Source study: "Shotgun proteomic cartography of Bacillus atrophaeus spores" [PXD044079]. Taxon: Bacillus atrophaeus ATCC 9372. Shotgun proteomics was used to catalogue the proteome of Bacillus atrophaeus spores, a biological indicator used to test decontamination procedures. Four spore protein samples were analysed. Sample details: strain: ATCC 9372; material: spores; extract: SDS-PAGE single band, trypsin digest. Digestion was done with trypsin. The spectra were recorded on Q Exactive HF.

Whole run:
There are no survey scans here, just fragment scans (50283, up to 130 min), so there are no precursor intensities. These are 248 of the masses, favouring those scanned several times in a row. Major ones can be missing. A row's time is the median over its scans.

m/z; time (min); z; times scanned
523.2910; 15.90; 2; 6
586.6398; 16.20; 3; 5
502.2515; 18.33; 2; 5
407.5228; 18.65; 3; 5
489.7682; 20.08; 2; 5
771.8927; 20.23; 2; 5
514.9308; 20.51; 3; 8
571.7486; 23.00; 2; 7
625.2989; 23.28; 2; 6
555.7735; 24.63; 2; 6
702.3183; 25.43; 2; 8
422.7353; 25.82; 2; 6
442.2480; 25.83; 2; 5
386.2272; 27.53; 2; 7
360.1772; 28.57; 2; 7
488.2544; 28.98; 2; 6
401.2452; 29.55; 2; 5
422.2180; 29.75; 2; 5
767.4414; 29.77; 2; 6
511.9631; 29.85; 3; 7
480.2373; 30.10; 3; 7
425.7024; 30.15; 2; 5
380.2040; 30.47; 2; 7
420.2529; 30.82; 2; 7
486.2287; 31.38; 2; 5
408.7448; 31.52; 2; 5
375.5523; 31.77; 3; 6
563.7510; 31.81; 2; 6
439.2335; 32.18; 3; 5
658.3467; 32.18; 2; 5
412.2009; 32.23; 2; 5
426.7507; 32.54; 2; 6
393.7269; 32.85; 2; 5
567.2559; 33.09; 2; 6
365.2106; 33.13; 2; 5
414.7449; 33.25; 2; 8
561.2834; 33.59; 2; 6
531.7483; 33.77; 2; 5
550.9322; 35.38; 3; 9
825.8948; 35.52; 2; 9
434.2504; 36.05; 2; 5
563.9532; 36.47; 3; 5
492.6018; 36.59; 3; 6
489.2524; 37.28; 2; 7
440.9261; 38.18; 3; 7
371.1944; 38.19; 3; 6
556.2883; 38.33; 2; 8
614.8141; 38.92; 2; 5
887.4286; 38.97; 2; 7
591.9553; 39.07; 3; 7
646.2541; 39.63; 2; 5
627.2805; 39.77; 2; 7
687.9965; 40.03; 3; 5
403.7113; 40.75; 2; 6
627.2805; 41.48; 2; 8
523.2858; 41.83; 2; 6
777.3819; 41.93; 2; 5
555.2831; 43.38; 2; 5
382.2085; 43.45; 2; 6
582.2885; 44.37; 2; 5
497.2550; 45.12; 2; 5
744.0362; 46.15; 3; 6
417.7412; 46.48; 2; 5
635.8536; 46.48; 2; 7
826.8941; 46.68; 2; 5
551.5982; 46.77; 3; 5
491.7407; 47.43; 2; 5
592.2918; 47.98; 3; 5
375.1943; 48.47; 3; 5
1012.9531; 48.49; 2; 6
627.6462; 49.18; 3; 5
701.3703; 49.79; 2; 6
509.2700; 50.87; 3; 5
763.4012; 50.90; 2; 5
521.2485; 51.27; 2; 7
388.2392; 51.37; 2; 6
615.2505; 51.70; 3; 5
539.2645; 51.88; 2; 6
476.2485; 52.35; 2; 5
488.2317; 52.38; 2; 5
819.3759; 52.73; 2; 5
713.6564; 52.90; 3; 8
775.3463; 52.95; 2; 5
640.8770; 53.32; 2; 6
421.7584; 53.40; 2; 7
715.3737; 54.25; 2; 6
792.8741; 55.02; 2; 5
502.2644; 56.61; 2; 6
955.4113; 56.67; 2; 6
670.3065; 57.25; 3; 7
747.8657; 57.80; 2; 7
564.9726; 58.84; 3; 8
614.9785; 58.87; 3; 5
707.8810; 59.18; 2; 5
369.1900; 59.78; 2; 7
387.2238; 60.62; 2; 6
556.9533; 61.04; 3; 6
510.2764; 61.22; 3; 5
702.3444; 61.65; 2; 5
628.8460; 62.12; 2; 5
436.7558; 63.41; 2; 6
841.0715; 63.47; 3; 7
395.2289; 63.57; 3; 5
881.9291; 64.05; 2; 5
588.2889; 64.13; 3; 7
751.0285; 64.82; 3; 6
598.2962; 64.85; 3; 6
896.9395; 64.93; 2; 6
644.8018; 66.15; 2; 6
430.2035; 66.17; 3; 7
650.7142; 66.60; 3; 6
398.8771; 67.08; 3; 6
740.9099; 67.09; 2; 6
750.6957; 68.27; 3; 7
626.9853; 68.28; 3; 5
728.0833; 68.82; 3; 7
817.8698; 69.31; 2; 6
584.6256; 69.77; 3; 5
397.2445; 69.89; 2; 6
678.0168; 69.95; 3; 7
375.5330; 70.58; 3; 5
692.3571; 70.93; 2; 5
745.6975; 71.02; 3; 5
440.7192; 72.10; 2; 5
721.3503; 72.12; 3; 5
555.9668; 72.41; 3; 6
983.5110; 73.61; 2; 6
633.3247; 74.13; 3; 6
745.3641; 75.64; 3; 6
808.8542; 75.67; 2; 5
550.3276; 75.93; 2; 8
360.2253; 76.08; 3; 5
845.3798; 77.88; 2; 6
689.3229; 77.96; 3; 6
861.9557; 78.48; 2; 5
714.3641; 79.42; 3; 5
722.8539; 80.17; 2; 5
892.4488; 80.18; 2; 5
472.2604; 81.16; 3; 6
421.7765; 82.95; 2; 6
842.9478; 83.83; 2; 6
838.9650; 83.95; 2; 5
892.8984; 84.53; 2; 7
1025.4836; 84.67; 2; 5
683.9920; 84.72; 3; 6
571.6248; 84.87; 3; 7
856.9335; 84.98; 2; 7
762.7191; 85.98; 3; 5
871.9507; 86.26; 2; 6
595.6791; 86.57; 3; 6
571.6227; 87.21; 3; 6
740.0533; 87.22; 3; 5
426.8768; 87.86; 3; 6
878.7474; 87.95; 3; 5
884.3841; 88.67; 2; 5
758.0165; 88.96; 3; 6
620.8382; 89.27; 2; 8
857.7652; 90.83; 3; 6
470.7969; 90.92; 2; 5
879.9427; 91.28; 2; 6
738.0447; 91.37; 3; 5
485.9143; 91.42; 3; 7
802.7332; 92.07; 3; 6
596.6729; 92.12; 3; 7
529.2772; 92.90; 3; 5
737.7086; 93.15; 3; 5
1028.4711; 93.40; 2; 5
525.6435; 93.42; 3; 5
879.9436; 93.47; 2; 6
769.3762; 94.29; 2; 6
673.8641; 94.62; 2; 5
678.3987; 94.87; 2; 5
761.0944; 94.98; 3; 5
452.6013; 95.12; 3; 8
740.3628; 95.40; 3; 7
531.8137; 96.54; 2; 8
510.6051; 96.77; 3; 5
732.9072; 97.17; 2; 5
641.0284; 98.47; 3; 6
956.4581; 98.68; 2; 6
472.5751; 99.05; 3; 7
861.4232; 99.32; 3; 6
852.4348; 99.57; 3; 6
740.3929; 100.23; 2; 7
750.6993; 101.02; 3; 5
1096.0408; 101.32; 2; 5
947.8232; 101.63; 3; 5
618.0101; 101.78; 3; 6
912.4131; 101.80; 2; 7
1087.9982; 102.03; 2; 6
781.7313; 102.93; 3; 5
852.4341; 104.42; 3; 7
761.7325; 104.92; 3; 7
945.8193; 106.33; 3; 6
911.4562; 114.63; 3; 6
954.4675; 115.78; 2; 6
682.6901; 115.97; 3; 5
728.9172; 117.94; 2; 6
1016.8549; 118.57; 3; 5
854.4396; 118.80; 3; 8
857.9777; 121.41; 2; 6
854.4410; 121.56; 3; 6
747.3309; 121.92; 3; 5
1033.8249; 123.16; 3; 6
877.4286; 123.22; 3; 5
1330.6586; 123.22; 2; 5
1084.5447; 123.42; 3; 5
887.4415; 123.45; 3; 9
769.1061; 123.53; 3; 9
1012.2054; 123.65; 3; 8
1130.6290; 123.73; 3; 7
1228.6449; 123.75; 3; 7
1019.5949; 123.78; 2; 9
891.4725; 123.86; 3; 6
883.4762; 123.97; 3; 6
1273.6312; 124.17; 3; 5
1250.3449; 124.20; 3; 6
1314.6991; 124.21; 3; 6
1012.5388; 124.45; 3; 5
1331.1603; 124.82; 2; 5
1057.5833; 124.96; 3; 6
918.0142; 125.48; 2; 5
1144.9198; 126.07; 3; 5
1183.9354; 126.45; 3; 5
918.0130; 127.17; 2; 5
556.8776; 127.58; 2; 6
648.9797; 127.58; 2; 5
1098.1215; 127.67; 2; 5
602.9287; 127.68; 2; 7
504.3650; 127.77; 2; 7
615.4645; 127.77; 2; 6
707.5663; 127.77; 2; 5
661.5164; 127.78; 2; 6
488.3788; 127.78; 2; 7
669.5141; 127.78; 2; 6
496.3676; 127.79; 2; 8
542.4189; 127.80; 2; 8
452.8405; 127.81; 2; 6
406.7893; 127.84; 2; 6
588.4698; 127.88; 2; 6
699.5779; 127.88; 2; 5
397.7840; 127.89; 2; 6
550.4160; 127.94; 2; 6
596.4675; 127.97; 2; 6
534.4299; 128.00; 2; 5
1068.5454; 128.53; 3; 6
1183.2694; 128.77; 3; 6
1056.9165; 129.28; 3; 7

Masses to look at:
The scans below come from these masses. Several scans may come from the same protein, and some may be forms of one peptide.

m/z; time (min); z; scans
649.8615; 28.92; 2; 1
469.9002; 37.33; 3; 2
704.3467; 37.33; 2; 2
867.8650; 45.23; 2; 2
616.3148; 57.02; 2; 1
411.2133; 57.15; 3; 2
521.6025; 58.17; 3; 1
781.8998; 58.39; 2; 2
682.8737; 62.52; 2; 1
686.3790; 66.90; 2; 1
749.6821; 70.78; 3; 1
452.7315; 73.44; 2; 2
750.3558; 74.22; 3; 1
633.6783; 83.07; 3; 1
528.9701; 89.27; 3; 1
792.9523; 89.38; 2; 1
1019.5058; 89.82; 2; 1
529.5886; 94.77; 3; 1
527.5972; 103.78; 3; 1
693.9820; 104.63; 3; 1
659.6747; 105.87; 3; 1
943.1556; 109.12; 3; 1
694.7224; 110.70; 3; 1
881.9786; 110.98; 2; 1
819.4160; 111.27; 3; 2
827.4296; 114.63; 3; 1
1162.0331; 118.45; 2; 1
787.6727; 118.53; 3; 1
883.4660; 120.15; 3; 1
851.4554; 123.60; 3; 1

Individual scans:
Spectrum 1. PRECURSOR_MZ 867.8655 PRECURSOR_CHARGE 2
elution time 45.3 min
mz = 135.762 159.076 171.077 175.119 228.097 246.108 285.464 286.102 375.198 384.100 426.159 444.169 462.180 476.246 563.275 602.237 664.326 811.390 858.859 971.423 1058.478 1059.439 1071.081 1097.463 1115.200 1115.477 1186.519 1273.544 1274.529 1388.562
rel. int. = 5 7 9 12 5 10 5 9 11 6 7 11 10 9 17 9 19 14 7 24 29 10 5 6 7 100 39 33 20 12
Hits:
* TGSTDSAGSC(cam)FTSTAER 99%
Protein: serine-type D-Ala-D-Ala carboxypeptidase (BATR1942_18660, A0ABM5M3G3)
Peak labels:
b2: 159.076
y1: 175.119
b3-H2O: 228.097
b3: 246.108
y3: 375.198
b5-H2O: 444.169
b5: 462.180
y4: 476.246
y5: 563.275
b7-H2O: 602.237
y6: 664.326
y7: 811.390
parent-H2O++: 858.859
y8: 971.423
y10-H2O: 1097.463
y10: 1115.477
y11: 1186.519
y12: 1273.544
y13: 1388.562

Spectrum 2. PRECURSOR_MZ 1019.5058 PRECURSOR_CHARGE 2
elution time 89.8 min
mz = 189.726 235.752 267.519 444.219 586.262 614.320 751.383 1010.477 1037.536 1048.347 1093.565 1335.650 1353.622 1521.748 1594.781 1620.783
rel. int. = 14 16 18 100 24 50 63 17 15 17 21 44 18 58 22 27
Hits:
* GSIC(cam)VSVNEELVHGIPGDR 90%
Protein: Methionine aminopeptidase (map, A0ABM5M3L0)
Peak labels:
y4: 444.219
b6-H2O: 586.262
y6: 614.320
y7: 751.383
parent-H2O++: 1010.477
y12: 1335.650
y14: 1521.748
b15: 1594.781

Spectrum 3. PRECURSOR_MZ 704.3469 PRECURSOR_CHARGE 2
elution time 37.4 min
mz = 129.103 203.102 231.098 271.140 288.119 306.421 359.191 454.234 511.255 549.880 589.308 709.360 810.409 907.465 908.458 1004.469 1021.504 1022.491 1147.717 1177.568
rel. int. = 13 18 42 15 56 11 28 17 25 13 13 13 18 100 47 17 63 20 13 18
Hits:
* TEGVNPTGSFKDR 99%
Protein: Threonine synthase (BATR1942_13950, A0ABN3ZDR2)
Peak labels:
a2: 203.102
b2: 231.098
int(GVN): 271.140
b3: 288.119
y8++: 454.234
y9++: 511.255
y11++: 589.308
y6: 709.360
y7: 810.409
y8: 907.465
y9-NH3: 1004.469
y9: 1021.504

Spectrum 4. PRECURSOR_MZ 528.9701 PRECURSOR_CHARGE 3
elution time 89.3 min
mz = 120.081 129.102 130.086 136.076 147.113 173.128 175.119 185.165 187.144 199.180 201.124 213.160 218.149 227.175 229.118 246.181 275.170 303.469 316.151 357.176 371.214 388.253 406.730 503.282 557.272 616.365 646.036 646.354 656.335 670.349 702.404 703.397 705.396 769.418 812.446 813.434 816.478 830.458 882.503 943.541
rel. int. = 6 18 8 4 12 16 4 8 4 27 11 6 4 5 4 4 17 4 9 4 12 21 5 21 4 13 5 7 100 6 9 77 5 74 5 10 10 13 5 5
Hits:
* VLRDGDIISIDIGAK 99%
Protein: Methionine aminopeptidase (map, A0ABM5M3L0)
Peak labels:
y1-H2O: 129.102
y1-NH3: 130.086
y1: 147.113
a2: 185.165
int(II-CO): 199.180
y2-NH3: 201.124
b2: 213.160
y2: 218.149
int(II): 227.175
int(DI): 229.118
y3: 275.170
int(SID): 316.151
int(DIGA): 357.176
y4: 388.253
y5: 503.282
y6: 616.365
b6: 656.335
y7: 703.397
b7: 769.418
y8: 816.478
b8: 882.503

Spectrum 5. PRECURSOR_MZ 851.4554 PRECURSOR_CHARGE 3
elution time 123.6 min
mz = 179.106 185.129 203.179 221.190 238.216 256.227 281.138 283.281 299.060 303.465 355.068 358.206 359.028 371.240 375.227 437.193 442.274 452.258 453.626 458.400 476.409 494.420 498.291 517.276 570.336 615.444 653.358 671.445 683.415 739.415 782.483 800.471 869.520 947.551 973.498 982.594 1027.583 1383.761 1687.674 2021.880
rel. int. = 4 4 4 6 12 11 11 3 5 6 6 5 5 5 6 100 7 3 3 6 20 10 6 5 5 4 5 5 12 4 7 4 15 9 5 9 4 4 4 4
Hits: no reliable match

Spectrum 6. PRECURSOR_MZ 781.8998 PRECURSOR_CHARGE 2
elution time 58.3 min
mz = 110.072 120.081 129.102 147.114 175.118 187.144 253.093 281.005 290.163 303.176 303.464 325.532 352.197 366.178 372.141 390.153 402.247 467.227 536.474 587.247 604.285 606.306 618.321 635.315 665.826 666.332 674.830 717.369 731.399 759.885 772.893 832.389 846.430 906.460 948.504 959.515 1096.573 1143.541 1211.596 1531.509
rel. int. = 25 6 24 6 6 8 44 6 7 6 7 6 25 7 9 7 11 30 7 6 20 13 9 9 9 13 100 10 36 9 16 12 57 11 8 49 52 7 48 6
Hits:
* TIHDHIDLSEVAGR 99%
Protein: Ribonuclease (BATR1942_07150, A0ABM5LWV3)
Peak labels:
immonium H: 110.072
y1: 175.118
a2: 187.144
int(HD): 253.093
y3: 303.176
b3: 352.197
int(IHD): 366.178
int(HDH): 390.153
y4: 402.247
b4: 467.227
b5: 604.285
y11++: 606.306
y6: 618.321
y12-H2O++: 665.826
b12++: 666.332
y12++: 674.830
b6: 717.369
y7: 731.399
parent-H2O++: 772.893
b7: 832.389
y8: 846.430
y9: 959.515
y10: 1096.573
b10-H2O: 1143.541
y11: 1211.596

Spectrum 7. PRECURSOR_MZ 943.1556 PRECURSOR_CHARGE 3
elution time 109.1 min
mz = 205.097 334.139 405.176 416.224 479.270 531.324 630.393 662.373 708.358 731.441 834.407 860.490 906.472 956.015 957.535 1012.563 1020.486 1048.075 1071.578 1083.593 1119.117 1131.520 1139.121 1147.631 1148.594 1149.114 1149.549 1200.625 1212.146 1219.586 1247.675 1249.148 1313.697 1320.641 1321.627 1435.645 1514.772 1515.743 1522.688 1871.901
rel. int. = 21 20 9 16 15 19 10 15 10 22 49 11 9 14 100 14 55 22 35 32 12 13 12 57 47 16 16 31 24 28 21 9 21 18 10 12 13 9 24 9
Hits:
* GFEAEGAAAIVRNEVIENPETVATAIR 99%
Protein: Threonine synthase (BATR1942_13950, A0ABN3ZDR2)
Peak labels:
b2: 205.097
b3: 334.139
b4: 405.176
y9++: 479.270
y5: 531.324
y6: 630.393
b14++: 708.358
y7: 731.441
y8: 860.490
y16++: 906.472
y17++: 956.015
y9: 957.535
y18++: 1012.563
y19++: 1048.075
y10: 1071.578
y20++: 1083.593
y21++: 1119.117
y22-NH3++: 1139.121
y22++: 1147.631
y11: 1200.625
y23++: 1212.146
y24++: 1247.675
y12: 1313.697
b15: 1514.772

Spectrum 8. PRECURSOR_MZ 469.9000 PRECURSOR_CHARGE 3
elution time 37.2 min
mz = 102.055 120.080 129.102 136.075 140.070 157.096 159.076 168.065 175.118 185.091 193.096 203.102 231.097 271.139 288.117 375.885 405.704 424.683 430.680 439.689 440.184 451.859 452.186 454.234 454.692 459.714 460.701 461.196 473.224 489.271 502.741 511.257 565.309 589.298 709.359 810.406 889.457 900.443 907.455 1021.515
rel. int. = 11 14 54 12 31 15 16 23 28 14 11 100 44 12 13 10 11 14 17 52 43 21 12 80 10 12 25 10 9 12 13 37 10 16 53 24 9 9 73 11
Same neutral mass as scan 3, in a different charge state and at about the same time. Shared peaks include scan 3's b3, y6, y7, y8, y8++, y9, y9++ and y11++.
Hits:
* TEGVNPTGSFKDR 99%
Protein: Threonine synthase (BATR1942_13950, A0ABN3ZDR2)
Peak labels:
immonium E: 102.055
immonium F: 120.080
int(GV-CO): 129.102
int(GV): 157.096
int(TG): 159.076
y1: 175.118
a2: 203.102
b2: 231.097
int(GVN): 271.139
b3: 288.117
y7++: 405.704
y8++: 454.234
y9-NH3++: 502.741
y9++: 511.257
y4: 565.309
y11++: 589.298
y6: 709.359
y7: 810.406
y8-H2O: 889.457
y8: 907.455
y9: 1021.515

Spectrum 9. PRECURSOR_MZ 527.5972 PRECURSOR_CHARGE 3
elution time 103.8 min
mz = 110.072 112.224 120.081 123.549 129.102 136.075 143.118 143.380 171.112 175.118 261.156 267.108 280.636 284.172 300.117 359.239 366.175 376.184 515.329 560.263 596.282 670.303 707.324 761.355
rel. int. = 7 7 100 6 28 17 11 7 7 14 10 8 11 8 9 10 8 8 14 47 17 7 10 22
Hits:
* EHVTFFLFPSDNK 99%
Protein: Ribonuclease (BATR1942_07150, A0ABM5LWV3)
Peak labels:
immonium H: 110.072
immonium F: 120.081
y1-H2O: 129.102
y2: 261.156
b2: 267.108
y5++: 280.636
int(PSD): 300.117
b3: 366.175
y3: 376.184
y5: 560.263
b5-H2O: 596.282
y6: 707.324
b6: 761.355

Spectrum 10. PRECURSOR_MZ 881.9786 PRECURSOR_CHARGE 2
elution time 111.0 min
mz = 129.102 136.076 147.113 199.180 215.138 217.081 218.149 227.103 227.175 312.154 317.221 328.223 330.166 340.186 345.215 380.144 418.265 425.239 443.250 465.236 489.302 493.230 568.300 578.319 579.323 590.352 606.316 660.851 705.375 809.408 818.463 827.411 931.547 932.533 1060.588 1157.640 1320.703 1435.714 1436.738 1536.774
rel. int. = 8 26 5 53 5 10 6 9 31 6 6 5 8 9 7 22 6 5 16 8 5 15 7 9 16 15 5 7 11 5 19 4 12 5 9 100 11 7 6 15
Hits:
* LITDYPEILDTASIAK 99%
Protein: serine-type D-Ala-D-Ala carboxypeptidase (BATR1942_18660, A0ABM5M3G3)
Peak labels:
y1-H2O: 129.102
immonium Y: 136.076
y1: 147.113
a2: 199.180
int(IT): 215.138
int(TD): 217.081
y2: 218.149
int(PE): 227.103
b2: 227.175
int(ITD-H2O): 312.154
b3: 328.223
int(ITD): 330.166
int(PEI): 340.186
int(TDY): 380.144
y4: 418.265
b4-H2O: 425.239
b4: 443.250
y5: 489.302
int(ITDY): 493.230
int(PEILD): 568.300
a5: 578.319
y11++: 579.323
y6: 590.352
b5: 606.316
y12++: 660.851
y7: 705.375
y8: 818.463
y9: 931.547
y10: 1060.588
y11: 1157.640
y12: 1320.703
y14: 1536.774

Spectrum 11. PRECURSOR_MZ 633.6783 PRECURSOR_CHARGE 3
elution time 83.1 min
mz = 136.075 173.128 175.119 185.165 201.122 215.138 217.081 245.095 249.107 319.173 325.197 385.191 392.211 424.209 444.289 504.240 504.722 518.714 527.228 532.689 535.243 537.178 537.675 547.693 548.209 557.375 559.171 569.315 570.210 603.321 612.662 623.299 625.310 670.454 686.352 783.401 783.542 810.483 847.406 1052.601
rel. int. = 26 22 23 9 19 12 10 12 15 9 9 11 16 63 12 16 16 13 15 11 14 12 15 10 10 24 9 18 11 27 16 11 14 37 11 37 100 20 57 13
Hits:
* LKPGMVLAIEPM(ox)VNAGSR 90%
Protein: Methionine aminopeptidase (map, A0ABM5M3L0)
Peak labels:
y1: 175.119
y3: 319.173
int(PGMV): 385.191
y8-CH4SO++: 392.211
y8++: 424.209
int(PGMVLA): 569.315
y6: 603.321
b8: 810.483
y8: 847.406
b10: 1052.601

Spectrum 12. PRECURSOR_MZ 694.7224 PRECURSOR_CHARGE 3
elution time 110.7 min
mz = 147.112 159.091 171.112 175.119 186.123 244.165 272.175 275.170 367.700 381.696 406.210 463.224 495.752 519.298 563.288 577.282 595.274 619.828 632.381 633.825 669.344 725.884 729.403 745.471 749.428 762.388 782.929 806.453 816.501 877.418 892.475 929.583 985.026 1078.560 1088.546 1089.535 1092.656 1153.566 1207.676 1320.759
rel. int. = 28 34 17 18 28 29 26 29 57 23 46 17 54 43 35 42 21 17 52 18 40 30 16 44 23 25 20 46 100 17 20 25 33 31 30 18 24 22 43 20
Hits:
* LGKDNPHLDYIAILIMGAK 99%
Protein: Ribonuclease (BATR1942_07150, A0ABM5LWV3)
Peak labels:
y1: 147.112
b2: 171.112
int(GK): 186.123
y3: 275.170
b7++: 381.696
y4: 406.210
b9++: 495.752
y5: 519.298
b10++: 577.282
y6: 632.381
b11++: 633.825
b12++: 669.344
b13++: 725.884
y13++: 729.403
y7: 745.471
b7: 762.388
y8: 816.501
y16++: 892.475
y9: 929.583
y18++: 985.026
y10: 1092.656
b10: 1153.566
y11: 1207.676
y12: 1320.759

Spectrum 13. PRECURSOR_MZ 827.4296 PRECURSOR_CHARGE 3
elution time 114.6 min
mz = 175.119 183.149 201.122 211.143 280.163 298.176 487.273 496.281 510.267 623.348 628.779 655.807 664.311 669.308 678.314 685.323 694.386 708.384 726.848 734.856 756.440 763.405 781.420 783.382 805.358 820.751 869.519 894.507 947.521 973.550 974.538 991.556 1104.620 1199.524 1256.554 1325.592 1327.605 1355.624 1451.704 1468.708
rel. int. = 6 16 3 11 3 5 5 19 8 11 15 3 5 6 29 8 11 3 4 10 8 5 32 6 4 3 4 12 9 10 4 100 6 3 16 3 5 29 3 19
Hits: not identified

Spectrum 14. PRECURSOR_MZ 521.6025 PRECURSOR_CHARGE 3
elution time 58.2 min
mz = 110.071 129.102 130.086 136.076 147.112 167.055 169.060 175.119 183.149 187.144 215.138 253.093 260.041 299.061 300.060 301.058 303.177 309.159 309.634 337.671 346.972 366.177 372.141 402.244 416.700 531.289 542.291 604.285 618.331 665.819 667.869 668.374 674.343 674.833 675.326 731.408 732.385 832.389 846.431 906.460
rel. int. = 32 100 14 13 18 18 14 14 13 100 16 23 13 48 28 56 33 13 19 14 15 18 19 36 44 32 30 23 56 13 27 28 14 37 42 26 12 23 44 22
The same neutral mass as scan 6, in a different charge state and at about the same time. Recurring here: that scan's b7, y1, y3, y4, y6, y7, y8 and y12++.
Hits:
* TIHDHIDLSEVAGR 99%
Protein: Ribonuclease (BATR1942_07150, A0ABM5LWV3)
Peak labels:
immonium H: 110.071
y1: 175.119
a2: 187.144
b2: 215.138
int(HD): 253.093
y3: 303.177
int(IHD): 366.177
y4: 402.244
b7++: 416.700
y5: 531.289
b5: 604.285
y6: 618.331
y12-H2O++: 665.819
y12++: 674.833
y7: 731.408
b7: 832.389
y8: 846.431

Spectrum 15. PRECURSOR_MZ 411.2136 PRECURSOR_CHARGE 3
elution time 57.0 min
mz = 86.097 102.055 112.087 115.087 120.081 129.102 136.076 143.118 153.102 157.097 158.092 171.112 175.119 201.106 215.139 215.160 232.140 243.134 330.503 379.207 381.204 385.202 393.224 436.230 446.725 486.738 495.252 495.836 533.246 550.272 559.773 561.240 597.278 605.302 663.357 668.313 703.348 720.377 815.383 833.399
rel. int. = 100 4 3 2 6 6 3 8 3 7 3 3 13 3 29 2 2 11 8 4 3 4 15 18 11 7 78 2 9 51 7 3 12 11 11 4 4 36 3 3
Hits:
* IEPMRPDAFR 99%
Protein: Ribonuclease (BATR1942_07150, A0ABM5LWV3)
Peak labels:
immonium L/I: 86.097
immonium E: 102.055
immonium R-NH3: 112.087
immonium F: 120.081
y1-NH3: 158.092
y1: 175.119
a2: 215.139
b2: 243.134
y8+++: 330.503
y6++: 381.204
int(PMR): 385.202
y3: 393.224
y7++: 446.725
y8-NH3++: 486.738
y8++: 495.252
y9++: 559.773
int(PMRPD): 597.278
y5: 605.302
int(PMRPDA): 668.313
Probable second peptide in the scan: VGINGFGR [z=2] - b2 157.097, y2 232.140, y3 379.207, y4 436.230, y5 550.272, y6 663.357, y7 720.377

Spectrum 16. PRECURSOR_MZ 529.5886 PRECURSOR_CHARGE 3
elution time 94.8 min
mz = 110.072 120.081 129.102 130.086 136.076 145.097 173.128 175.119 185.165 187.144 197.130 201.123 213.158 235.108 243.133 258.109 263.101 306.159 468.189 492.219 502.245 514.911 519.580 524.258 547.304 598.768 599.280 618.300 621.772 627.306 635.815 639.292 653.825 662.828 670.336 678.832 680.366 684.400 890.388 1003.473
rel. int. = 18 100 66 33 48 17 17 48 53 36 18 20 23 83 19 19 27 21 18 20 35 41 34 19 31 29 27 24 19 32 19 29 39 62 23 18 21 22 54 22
Hits: no peptide assigned

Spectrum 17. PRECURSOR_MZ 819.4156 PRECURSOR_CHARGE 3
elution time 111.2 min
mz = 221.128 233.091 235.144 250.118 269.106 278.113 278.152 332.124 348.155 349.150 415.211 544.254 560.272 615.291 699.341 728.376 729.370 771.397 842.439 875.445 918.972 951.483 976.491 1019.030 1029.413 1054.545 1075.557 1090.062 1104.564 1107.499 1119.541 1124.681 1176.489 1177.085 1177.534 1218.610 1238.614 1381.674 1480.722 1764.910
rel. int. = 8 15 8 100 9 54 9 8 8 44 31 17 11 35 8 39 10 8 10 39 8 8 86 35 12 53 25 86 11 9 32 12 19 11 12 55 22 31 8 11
Hits:
* NYAASLVRDEVYVTFLAEHMK 99%
Protein: Ribonuclease (BATR1942_07150, A0ABM5LWV3)
Peak labels:
a2: 250.118
int(HM): 269.106
b2: 278.113
y2: 278.152
b3-NH3: 332.124
b3: 349.150
y3: 415.211
y4: 544.254
b10++: 560.272
y5: 615.291
y6: 728.376
y7: 875.445
y15++: 918.972
y8: 976.491
y17++: 1019.030
y18++: 1054.545
y9: 1075.557
b10: 1119.541
b11: 1218.610
y10: 1238.614
b12: 1381.674

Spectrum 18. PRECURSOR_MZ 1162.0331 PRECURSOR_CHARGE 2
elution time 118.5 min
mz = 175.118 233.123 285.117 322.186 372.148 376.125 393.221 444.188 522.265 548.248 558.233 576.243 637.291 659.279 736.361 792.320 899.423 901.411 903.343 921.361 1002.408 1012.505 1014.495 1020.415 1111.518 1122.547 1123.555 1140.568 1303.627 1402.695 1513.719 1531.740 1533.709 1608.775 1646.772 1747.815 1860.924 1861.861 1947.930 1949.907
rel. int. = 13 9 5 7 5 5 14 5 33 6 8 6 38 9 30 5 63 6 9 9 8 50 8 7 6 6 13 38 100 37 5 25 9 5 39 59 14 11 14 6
Hits:
* ASGC(cam)SLTDEVYQLYVDEAFR 99%
Protein: Ribonuclease (BATR1942_07150, A0ABM5LWV3)
Peak labels:
y1: 175.118
y2: 322.186
b4: 376.125
y3: 393.221
y4: 522.265
a6: 548.248
b6-H2O: 558.233
b6: 576.243
y5: 637.291
b7-H2O: 659.279
y6: 736.361
b8: 792.320
y7: 899.423
b9-H2O: 903.343
b9: 921.361
b10-H2O: 1002.408
y8: 1012.505
y9-H2O: 1122.547
y9: 1140.568
y10: 1303.627
y11: 1402.695
y12-H2O: 1513.719
y12: 1531.740
y13: 1646.772
y14: 1747.815
y16: 1947.930

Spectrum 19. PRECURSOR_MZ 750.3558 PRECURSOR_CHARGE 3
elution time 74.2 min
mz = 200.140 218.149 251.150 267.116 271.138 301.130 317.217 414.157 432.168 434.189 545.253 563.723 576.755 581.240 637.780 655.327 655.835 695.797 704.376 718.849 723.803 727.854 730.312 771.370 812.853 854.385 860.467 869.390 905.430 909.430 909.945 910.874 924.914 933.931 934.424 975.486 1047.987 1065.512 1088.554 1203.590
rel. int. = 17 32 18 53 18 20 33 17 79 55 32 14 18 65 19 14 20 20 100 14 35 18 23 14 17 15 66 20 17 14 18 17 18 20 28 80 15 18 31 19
Hits:
* MYHLYSHNDLDGVGC(cam)GIVAK 99%
Protein: Ribonuclease (BATR1942_07150, A0ABM5LWV3)
Peak labels:
y2-H2O: 200.140
y2: 218.149
int(HL): 251.150
a2: 267.116
int(YH): 301.130
y3: 317.217
b3-H2O: 414.157
b3: 432.168
b4: 545.253
b9++: 581.240
b10++: 637.780
y7: 704.376
y14-H2O++: 718.849
b12++: 723.803
y14++: 727.854
y15++: 771.370
y9: 860.467
y17++: 909.430
y10: 975.486
y12: 1203.590

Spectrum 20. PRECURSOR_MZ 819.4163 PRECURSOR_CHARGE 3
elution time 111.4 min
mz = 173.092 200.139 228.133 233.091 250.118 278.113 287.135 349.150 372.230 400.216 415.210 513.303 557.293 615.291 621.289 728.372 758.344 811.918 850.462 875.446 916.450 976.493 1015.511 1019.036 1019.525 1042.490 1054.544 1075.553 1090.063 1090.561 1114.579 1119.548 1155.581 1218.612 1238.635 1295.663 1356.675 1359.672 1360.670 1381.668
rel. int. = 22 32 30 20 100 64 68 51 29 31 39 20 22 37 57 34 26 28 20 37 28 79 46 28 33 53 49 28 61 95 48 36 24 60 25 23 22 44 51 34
Same precursor as scan 17 and at about the same time. Recurring here: scan 17's y5, y6, y7, y8, y9, y10, y17++ and y18++.
Hits:
* NYAASLVRDEVYVTFLAEHMK 99%
Protein: Ribonuclease (BATR1942_07150, A0ABM5LWV3)
Peak labels:
a2: 250.118
b2: 278.113
b3: 349.150
y3: 415.210
y5: 615.291
y6: 728.372
y7: 875.446
y8: 976.493
y17++: 1019.036
y18++: 1054.544
y9: 1075.553
b19++: 1090.063
b19++ 13C: 1090.561
b10: 1119.548
b20++: 1155.581
b11: 1218.612
y10: 1238.635
b12: 1381.668

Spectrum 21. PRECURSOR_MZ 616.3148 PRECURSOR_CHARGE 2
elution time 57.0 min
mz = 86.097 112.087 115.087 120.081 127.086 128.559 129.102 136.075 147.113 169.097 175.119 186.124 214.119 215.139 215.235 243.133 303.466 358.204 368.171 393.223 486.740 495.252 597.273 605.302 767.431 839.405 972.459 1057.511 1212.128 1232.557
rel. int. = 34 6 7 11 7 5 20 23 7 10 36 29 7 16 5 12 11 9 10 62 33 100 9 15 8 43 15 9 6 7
Same neutral mass as scan 15, at another charge and at about the same time. Recurring here: scan 15's b2, y1, y3, y5 and y8++.
Hits:
* IEPMRPDAFR 90%
Protein: Ribonuclease (BATR1942_07150, A0ABM5LWV3)
Peak labels:
immonium L/I: 86.097
immonium R-NH3: 112.087
immonium F: 120.081
y1: 175.119
a2: 215.139
b2: 243.133
y3: 393.223
y8-NH3++: 486.740
y8++: 495.252
y5: 605.302
b7: 839.405
b9: 1057.511

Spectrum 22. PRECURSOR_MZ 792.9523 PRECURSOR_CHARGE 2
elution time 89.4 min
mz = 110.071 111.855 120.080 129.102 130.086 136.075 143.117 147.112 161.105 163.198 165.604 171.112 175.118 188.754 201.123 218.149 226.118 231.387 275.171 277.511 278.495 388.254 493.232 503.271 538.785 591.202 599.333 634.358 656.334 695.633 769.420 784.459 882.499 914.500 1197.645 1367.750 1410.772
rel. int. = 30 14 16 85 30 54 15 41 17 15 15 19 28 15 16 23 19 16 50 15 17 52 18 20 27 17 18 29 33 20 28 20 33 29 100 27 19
Same neutral mass as scan 4, in a different charge state and at about the same time. Shared peaks include that scan's b6, b7, b8, y1, y2, y3 and y4.
Hits:
* VLRDGDIISIDIGAK 99%
Protein: Methionine aminopeptidase (map, A0ABM5M3L0)
Peak labels:
y1-H2O: 129.102
y1-NH3: 130.086
int(IG-CO): 143.117
y1: 147.112
int(IG): 171.112
y2-NH3: 201.123
y2: 218.149
y3: 275.171
y4: 388.254
b6: 656.334
b7: 769.420
b8: 882.499
b11: 1197.645
b13: 1367.750

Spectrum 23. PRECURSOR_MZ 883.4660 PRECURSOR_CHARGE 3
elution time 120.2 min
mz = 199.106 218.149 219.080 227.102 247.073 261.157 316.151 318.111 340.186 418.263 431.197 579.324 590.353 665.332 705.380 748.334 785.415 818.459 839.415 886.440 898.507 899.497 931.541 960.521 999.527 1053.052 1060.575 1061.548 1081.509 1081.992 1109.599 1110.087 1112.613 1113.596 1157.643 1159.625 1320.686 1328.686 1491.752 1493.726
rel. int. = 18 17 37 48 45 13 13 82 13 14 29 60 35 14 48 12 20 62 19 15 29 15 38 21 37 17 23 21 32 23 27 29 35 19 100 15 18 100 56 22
Compared with scan 10, this peptide measures about 885.43 Da heavier. The peaks in common include scan 10's y6, y7, y8, y9, y10, y11, y11++ and y12. Moved by the same mass: scan 10's b2 to 1112.613 (b10 here), b4 to 1328.686 (b12 here), b5 to 1491.752 (b13 here).
Hits:
* DMAILADRLITDYPEILDTASIAK 99%
Protein: serine-type D-Ala-D-Ala carboxypeptidase (BATR1942_18660, A0ABM5M3G3)
Peak labels:
int(PE-CO): 199.106
y2: 218.149
a2: 219.080
int(PE): 227.102
b2: 247.073
b3: 318.111
int(PEI): 340.186
y4: 418.263
b4: 431.197
y11++: 579.324
y6: 590.353
y7: 705.380
y8: 818.459
b8: 886.440
y9: 931.541
b9: 999.527
y19++: 1053.052
y10: 1060.575
y20++: 1109.599
b10: 1112.613
y11: 1157.643
y12: 1320.686
b12: 1328.686
b13: 1491.752

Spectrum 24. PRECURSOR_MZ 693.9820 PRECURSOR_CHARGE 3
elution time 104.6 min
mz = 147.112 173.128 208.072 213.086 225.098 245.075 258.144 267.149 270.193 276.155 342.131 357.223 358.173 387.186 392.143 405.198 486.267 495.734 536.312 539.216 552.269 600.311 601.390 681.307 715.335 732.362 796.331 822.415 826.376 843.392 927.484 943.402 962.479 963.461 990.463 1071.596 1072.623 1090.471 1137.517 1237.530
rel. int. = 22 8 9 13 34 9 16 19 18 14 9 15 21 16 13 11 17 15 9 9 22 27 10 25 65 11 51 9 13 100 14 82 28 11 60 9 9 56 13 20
Hits:
* RLSENDQFFFDEFEEK 99%
Protein: Ribonuclease (BATR1942_07150, A0ABM5LWV3)
Peak labels:
y1: 147.112
int(DE): 245.075
y2-H2O: 258.144
b2: 270.193
y2: 276.155
b3: 357.223
b6++: 358.173
y3-H2O: 387.186
int(FDE): 392.143
y3: 405.198
b4: 486.267
b8++: 495.734
int(FFDE): 539.216
y4: 552.269
b5: 600.311
y5: 681.307
b6: 715.335
y6: 796.331
b7-NH3: 826.376
b7: 843.392
y7: 943.402
b8: 990.463
y8: 1090.471
b9: 1137.517
y9: 1237.530

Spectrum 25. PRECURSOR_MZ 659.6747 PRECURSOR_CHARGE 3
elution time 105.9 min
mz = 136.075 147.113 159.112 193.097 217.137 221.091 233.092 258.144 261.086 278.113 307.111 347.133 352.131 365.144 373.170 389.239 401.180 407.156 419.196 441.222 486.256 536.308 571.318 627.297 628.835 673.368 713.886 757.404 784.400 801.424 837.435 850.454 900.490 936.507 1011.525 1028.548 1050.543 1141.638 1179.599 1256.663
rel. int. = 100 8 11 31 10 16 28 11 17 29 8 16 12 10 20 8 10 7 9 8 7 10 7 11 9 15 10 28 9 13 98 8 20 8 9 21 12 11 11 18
Hits:
* YNSVSGLDIQVQHFLEK 99%
Protein: Ribonuclease (BATR1942_07150, A0ABM5LWV3)
Peak labels:
immonium Y: 136.075
y1: 147.113
y2-H2O: 258.144
b2-NH3: 261.086
b2: 278.113
b3-H2O: 347.133
b3: 365.144
int(SGLD): 373.170
y3: 389.239
y4: 536.308
y9++: 571.318
y10++: 628.835
y5: 673.368
y12++: 713.886
y13++: 757.404
y6-NH3: 784.400
y6: 801.424
y15++: 850.454
y7: 900.490
y8-NH3: 1011.525
y8: 1028.548
y9: 1141.638
y10: 1256.663
Probable second peptide in the scan: GYMLTAYENVPLWHER [z=3] - b2 221.091, b3 352.131, y3 441.222, y4 627.297, y6 837.435, y7 936.507, y8 1050.543

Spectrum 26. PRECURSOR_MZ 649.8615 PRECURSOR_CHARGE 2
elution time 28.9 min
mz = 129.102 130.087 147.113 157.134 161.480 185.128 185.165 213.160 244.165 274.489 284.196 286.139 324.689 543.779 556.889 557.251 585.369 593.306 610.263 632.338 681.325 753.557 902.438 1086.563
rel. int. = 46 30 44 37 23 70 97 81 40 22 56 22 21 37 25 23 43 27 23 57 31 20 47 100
Hits:
* IVALTHEEMKK 90%
Protein: Methionine aminopeptidase (map, A0ABM5M3L0)
Peak labels:
y1-H2O: 129.102
y1-NH3: 130.087
y1: 147.113
int(AL-CO): 157.134
int(AL): 185.128
a2: 185.165
b2: 213.160
b3: 284.196
y9++: 543.779
y7: 902.438
y9: 1086.563

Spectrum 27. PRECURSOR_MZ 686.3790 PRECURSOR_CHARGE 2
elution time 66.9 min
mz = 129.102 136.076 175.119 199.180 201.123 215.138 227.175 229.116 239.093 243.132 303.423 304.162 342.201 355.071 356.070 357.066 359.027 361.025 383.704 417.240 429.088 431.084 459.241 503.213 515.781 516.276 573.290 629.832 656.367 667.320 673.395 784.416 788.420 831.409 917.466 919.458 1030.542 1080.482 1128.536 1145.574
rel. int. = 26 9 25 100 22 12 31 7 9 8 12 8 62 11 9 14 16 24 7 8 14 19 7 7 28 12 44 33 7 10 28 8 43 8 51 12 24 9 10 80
Hits:
* LLDLEDQKIER 99%
Protein: Ribonuclease (BATR1942_07150, A0ABM5LWV3)
Peak labels:
y1: 175.119
a2: 199.180
int(LD-CO): 201.123
int(LE-CO): 215.138
b2: 227.175
int(LD): 229.116
int(LE): 243.132
y2: 304.162
b3: 342.201
y3: 417.240
y7++: 459.241
y8++: 515.781
y9++: 573.290
y10++: 629.832
y5-NH3: 656.367
y5: 673.395
y6: 788.420
y7: 917.466
y8: 1030.542
y9-NH3: 1128.536
y9: 1145.574

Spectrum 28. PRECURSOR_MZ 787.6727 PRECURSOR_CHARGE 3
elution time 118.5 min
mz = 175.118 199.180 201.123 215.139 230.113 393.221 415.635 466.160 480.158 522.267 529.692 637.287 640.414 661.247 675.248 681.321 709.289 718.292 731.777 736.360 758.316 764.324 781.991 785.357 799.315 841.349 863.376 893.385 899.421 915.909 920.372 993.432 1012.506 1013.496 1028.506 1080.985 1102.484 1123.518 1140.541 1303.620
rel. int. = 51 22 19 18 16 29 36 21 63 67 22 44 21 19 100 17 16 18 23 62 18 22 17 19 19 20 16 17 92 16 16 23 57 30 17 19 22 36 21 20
Compared with scan 18, this peptide measures about 37.94 Da heavier. Recurring here: that scan's y1, y3, y4, y5, y6, y7, y8 and y10.
Hits:
* ASGC(cam)SLTDEVYQLYVDEAFR + a calcium ion in place of two protons (+37.947 Da) (site open) 90%
Protein: Ribonuclease (BATR1942_07150, A0ABM5LWV3)
Peak labels:
y1: 175.118
int(SL): 201.123
int(LT): 215.139
y3: 393.221
y4: 522.267
y5: 637.287
y6: 736.360
parent-NH3+++: 781.991
y12++: 785.357
y14++: 893.385
y7: 899.421
y16++: 993.432
y8: 1012.506
y10: 1303.620

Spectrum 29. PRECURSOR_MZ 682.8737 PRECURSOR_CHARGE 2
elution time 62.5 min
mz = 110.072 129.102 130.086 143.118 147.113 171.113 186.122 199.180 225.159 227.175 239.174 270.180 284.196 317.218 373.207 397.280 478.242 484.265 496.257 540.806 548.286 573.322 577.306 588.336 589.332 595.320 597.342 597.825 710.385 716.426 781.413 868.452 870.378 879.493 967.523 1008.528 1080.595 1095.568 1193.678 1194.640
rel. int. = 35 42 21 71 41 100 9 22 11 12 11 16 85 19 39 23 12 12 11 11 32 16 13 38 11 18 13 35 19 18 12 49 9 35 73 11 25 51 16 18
Hits:
* GLVSEYKGVDGLK 99%
Protein: serine-type D-Ala-D-Ala carboxypeptidase (BATR1942_18660, A0ABM5M3G3)
Peak labels:
y1-H2O: 129.102
y1-NH3: 130.086
a2: 143.118
y1: 147.113
b2: 171.113
int(KG): 186.122
b3: 270.180
y3: 317.218
y9-NH3++: 496.257
y10++: 548.286
y6: 588.336
y11++: 597.825
y7: 716.426
y8: 879.493
y9: 1008.528
y10: 1095.568
y11: 1194.640
Probable second peptide in the scan: AVLIVSAHSLPEK [z=2] - b3 284.196, y3 373.207, b4 397.280, y5 573.322, y6 710.385, y8 868.452, y9 967.523

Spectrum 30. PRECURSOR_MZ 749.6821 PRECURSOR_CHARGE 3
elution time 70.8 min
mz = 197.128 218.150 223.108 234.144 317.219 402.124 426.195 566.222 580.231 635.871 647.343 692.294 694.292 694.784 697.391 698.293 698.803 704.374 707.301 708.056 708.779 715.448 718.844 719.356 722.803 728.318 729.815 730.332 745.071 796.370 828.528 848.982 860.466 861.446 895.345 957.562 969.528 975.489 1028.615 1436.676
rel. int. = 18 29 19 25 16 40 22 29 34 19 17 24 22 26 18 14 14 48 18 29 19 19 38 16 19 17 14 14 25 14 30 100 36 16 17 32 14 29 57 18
Hits:
* M(ox)YHLYSHND(-h2o)LDGVGC(cam)GIVAK 35%
* another sequence or form 65%
Protein: Ribonuclease (BATR1942_07150, A0ABM5LWV3), if the peptide is right
Peak labels:
y2: 218.150
y3: 317.219
b9++: 580.231
y6: 647.343
b11++: 694.292
y7: 704.374
y14++: 718.844
b12++: 722.803
y9: 860.466
y10: 975.489
y14: 1436.676

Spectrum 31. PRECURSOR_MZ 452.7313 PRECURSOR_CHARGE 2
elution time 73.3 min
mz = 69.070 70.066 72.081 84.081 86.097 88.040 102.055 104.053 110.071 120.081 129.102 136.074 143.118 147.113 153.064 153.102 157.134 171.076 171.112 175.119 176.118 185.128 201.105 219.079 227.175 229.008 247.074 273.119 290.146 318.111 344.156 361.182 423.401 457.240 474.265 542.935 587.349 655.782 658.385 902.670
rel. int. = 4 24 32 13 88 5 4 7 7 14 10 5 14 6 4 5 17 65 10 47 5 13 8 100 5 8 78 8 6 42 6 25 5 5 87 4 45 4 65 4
Hits:
* DMAILADR 99%
Protein: serine-type D-Ala-D-Ala carboxypeptidase (BATR1942_18660, A0ABM5M3G3)
Peak labels:
immonium L/I: 86.097
a1: 88.040
immonium M: 104.053
int(AI-CO): 157.134
y1: 175.119
int(AI): 185.128
a2: 219.079
int(IL): 227.175
b2: 247.074
y2-NH3: 273.119
y2: 290.146
b3: 318.111
y3-NH3: 344.156
y3: 361.182
y4-NH3: 457.240
y4: 474.265
y5: 587.349
y6: 658.385

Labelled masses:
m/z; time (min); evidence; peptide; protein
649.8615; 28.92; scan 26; IVALTHEEMKK; map
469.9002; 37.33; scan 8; TEGVNPTGSFKDR; Threonine synthase (A0ABN3ZDR2)
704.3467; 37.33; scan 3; TEGVNPTGSFKDR; Threonine synthase (A0ABN3ZDR2)
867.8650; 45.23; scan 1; TGSTDSAGSC(cam)FTSTAER; serine-type D-Ala-D-Ala carboxypeptidase (A0ABM5M3G3)
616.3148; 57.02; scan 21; IEPMRPDAFR; Ribonuclease (A0ABM5LWV3)
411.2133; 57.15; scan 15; IEPMRPDAFR; Ribonuclease (A0ABM5LWV3)
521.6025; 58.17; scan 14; TIHDHIDLSEVAGR; Ribonuclease (A0ABM5LWV3)
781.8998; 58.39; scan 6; TIHDHIDLSEVAGR; Ribonuclease (A0ABM5LWV3)
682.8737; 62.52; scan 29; GLVSEYKGVDGLK; serine-type D-Ala-D-Ala carboxypeptidase (A0ABM5M3G3)
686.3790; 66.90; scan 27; LLDLEDQKIER; Ribonuclease (A0ABM5LWV3)
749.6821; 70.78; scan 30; M(ox)YHLYSHND(-h2o)LDGVGC(cam)GIVAK (only a guess); Ribonuclease (A0ABM5LWV3), if the peptide is right
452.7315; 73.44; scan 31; DMAILADR; serine-type D-Ala-D-Ala carboxypeptidase (A0ABM5M3G3)
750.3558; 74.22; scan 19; MYHLYSHNDLDGVGC(cam)GIVAK; Ribonuclease (A0ABM5LWV3)
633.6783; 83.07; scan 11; LKPGMVLAIEPM(ox)VNAGSR; map
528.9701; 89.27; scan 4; VLRDGDIISIDIGAK; map
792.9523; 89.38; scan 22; VLRDGDIISIDIGAK; map
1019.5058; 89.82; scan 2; GSIC(cam)VSVNEELVHGIPGDR; map
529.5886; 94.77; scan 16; no label; -
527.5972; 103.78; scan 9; EHVTFFLFPSDNK; Ribonuclease (A0ABM5LWV3)
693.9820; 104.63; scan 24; RLSENDQFFFDEFEEK; Ribonuclease (A0ABM5LWV3)
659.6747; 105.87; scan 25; YNSVSGLDIQVQHFLEK; Ribonuclease (A0ABM5LWV3)
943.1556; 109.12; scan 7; GFEAEGAAAIVRNEVIENPETVATAIR; Threonine synthase (A0ABN3ZDR2)
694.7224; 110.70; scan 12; LGKDNPHLDYIAILIMGAK; Ribonuclease (A0ABM5LWV3)
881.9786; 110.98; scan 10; LITDYPEILDTASIAK; serine-type D-Ala-D-Ala carboxypeptidase (A0ABM5M3G3)
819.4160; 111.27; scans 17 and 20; NYAASLVRDEVYVTFLAEHMK; Ribonuclease (A0ABM5LWV3)
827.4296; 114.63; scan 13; no label; -
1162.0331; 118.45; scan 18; ASGC(cam)SLTDEVYQLYVDEAFR; Ribonuclease (A0ABM5LWV3)
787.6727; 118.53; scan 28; ASGC(cam)SLTDEVYQLYVDEAFR with a calcium ion in place of two protons (+37.947 Da) (unlocalised); Ribonuclease (A0ABM5LWV3)
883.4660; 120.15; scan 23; DMAILADRLITDYPEILDTASIAK; serine-type D-Ala-D-Ala carboxypeptidase (A0ABM5M3G3)
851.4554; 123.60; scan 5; no label; -

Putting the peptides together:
- Scans 1, 10, 23, 29 and 31: 5 peptides of serine-type D-Ala-D-Ala carboxypeptidase (BATR1942_18660, A0ABM5M3G3). These scans cover residues 199-222 and 244-273 of its 441 residues.
- Scans 2, 4, 11, 22 and 26: 4 peptides of Methionine aminopeptidase (map, A0ABM5M3L0). These scans cover residues 19-29, 65-98 and 192-209 of its 248 residues.
- Scans 3, 7 and 8: 2 peptides of Threonine synthase (BATR1942_13950, A0ABN3ZDR2). These scans cover residues 49-61 and 213-239 of its 352 residues.
- Scans 6, 9, 12, 14, 15, 17, 18, 19, 20, 21, 24, 25, 27 and 28: 10 peptides of Ribonuclease (BATR1942_07150, A0ABM5LWV3). These scans cover residues 1-20, 31-47, 179-205, 240-258, 264-277, 286-315, 333-345 and 372-392 of its 399 residues. Scan 30 may belong here too.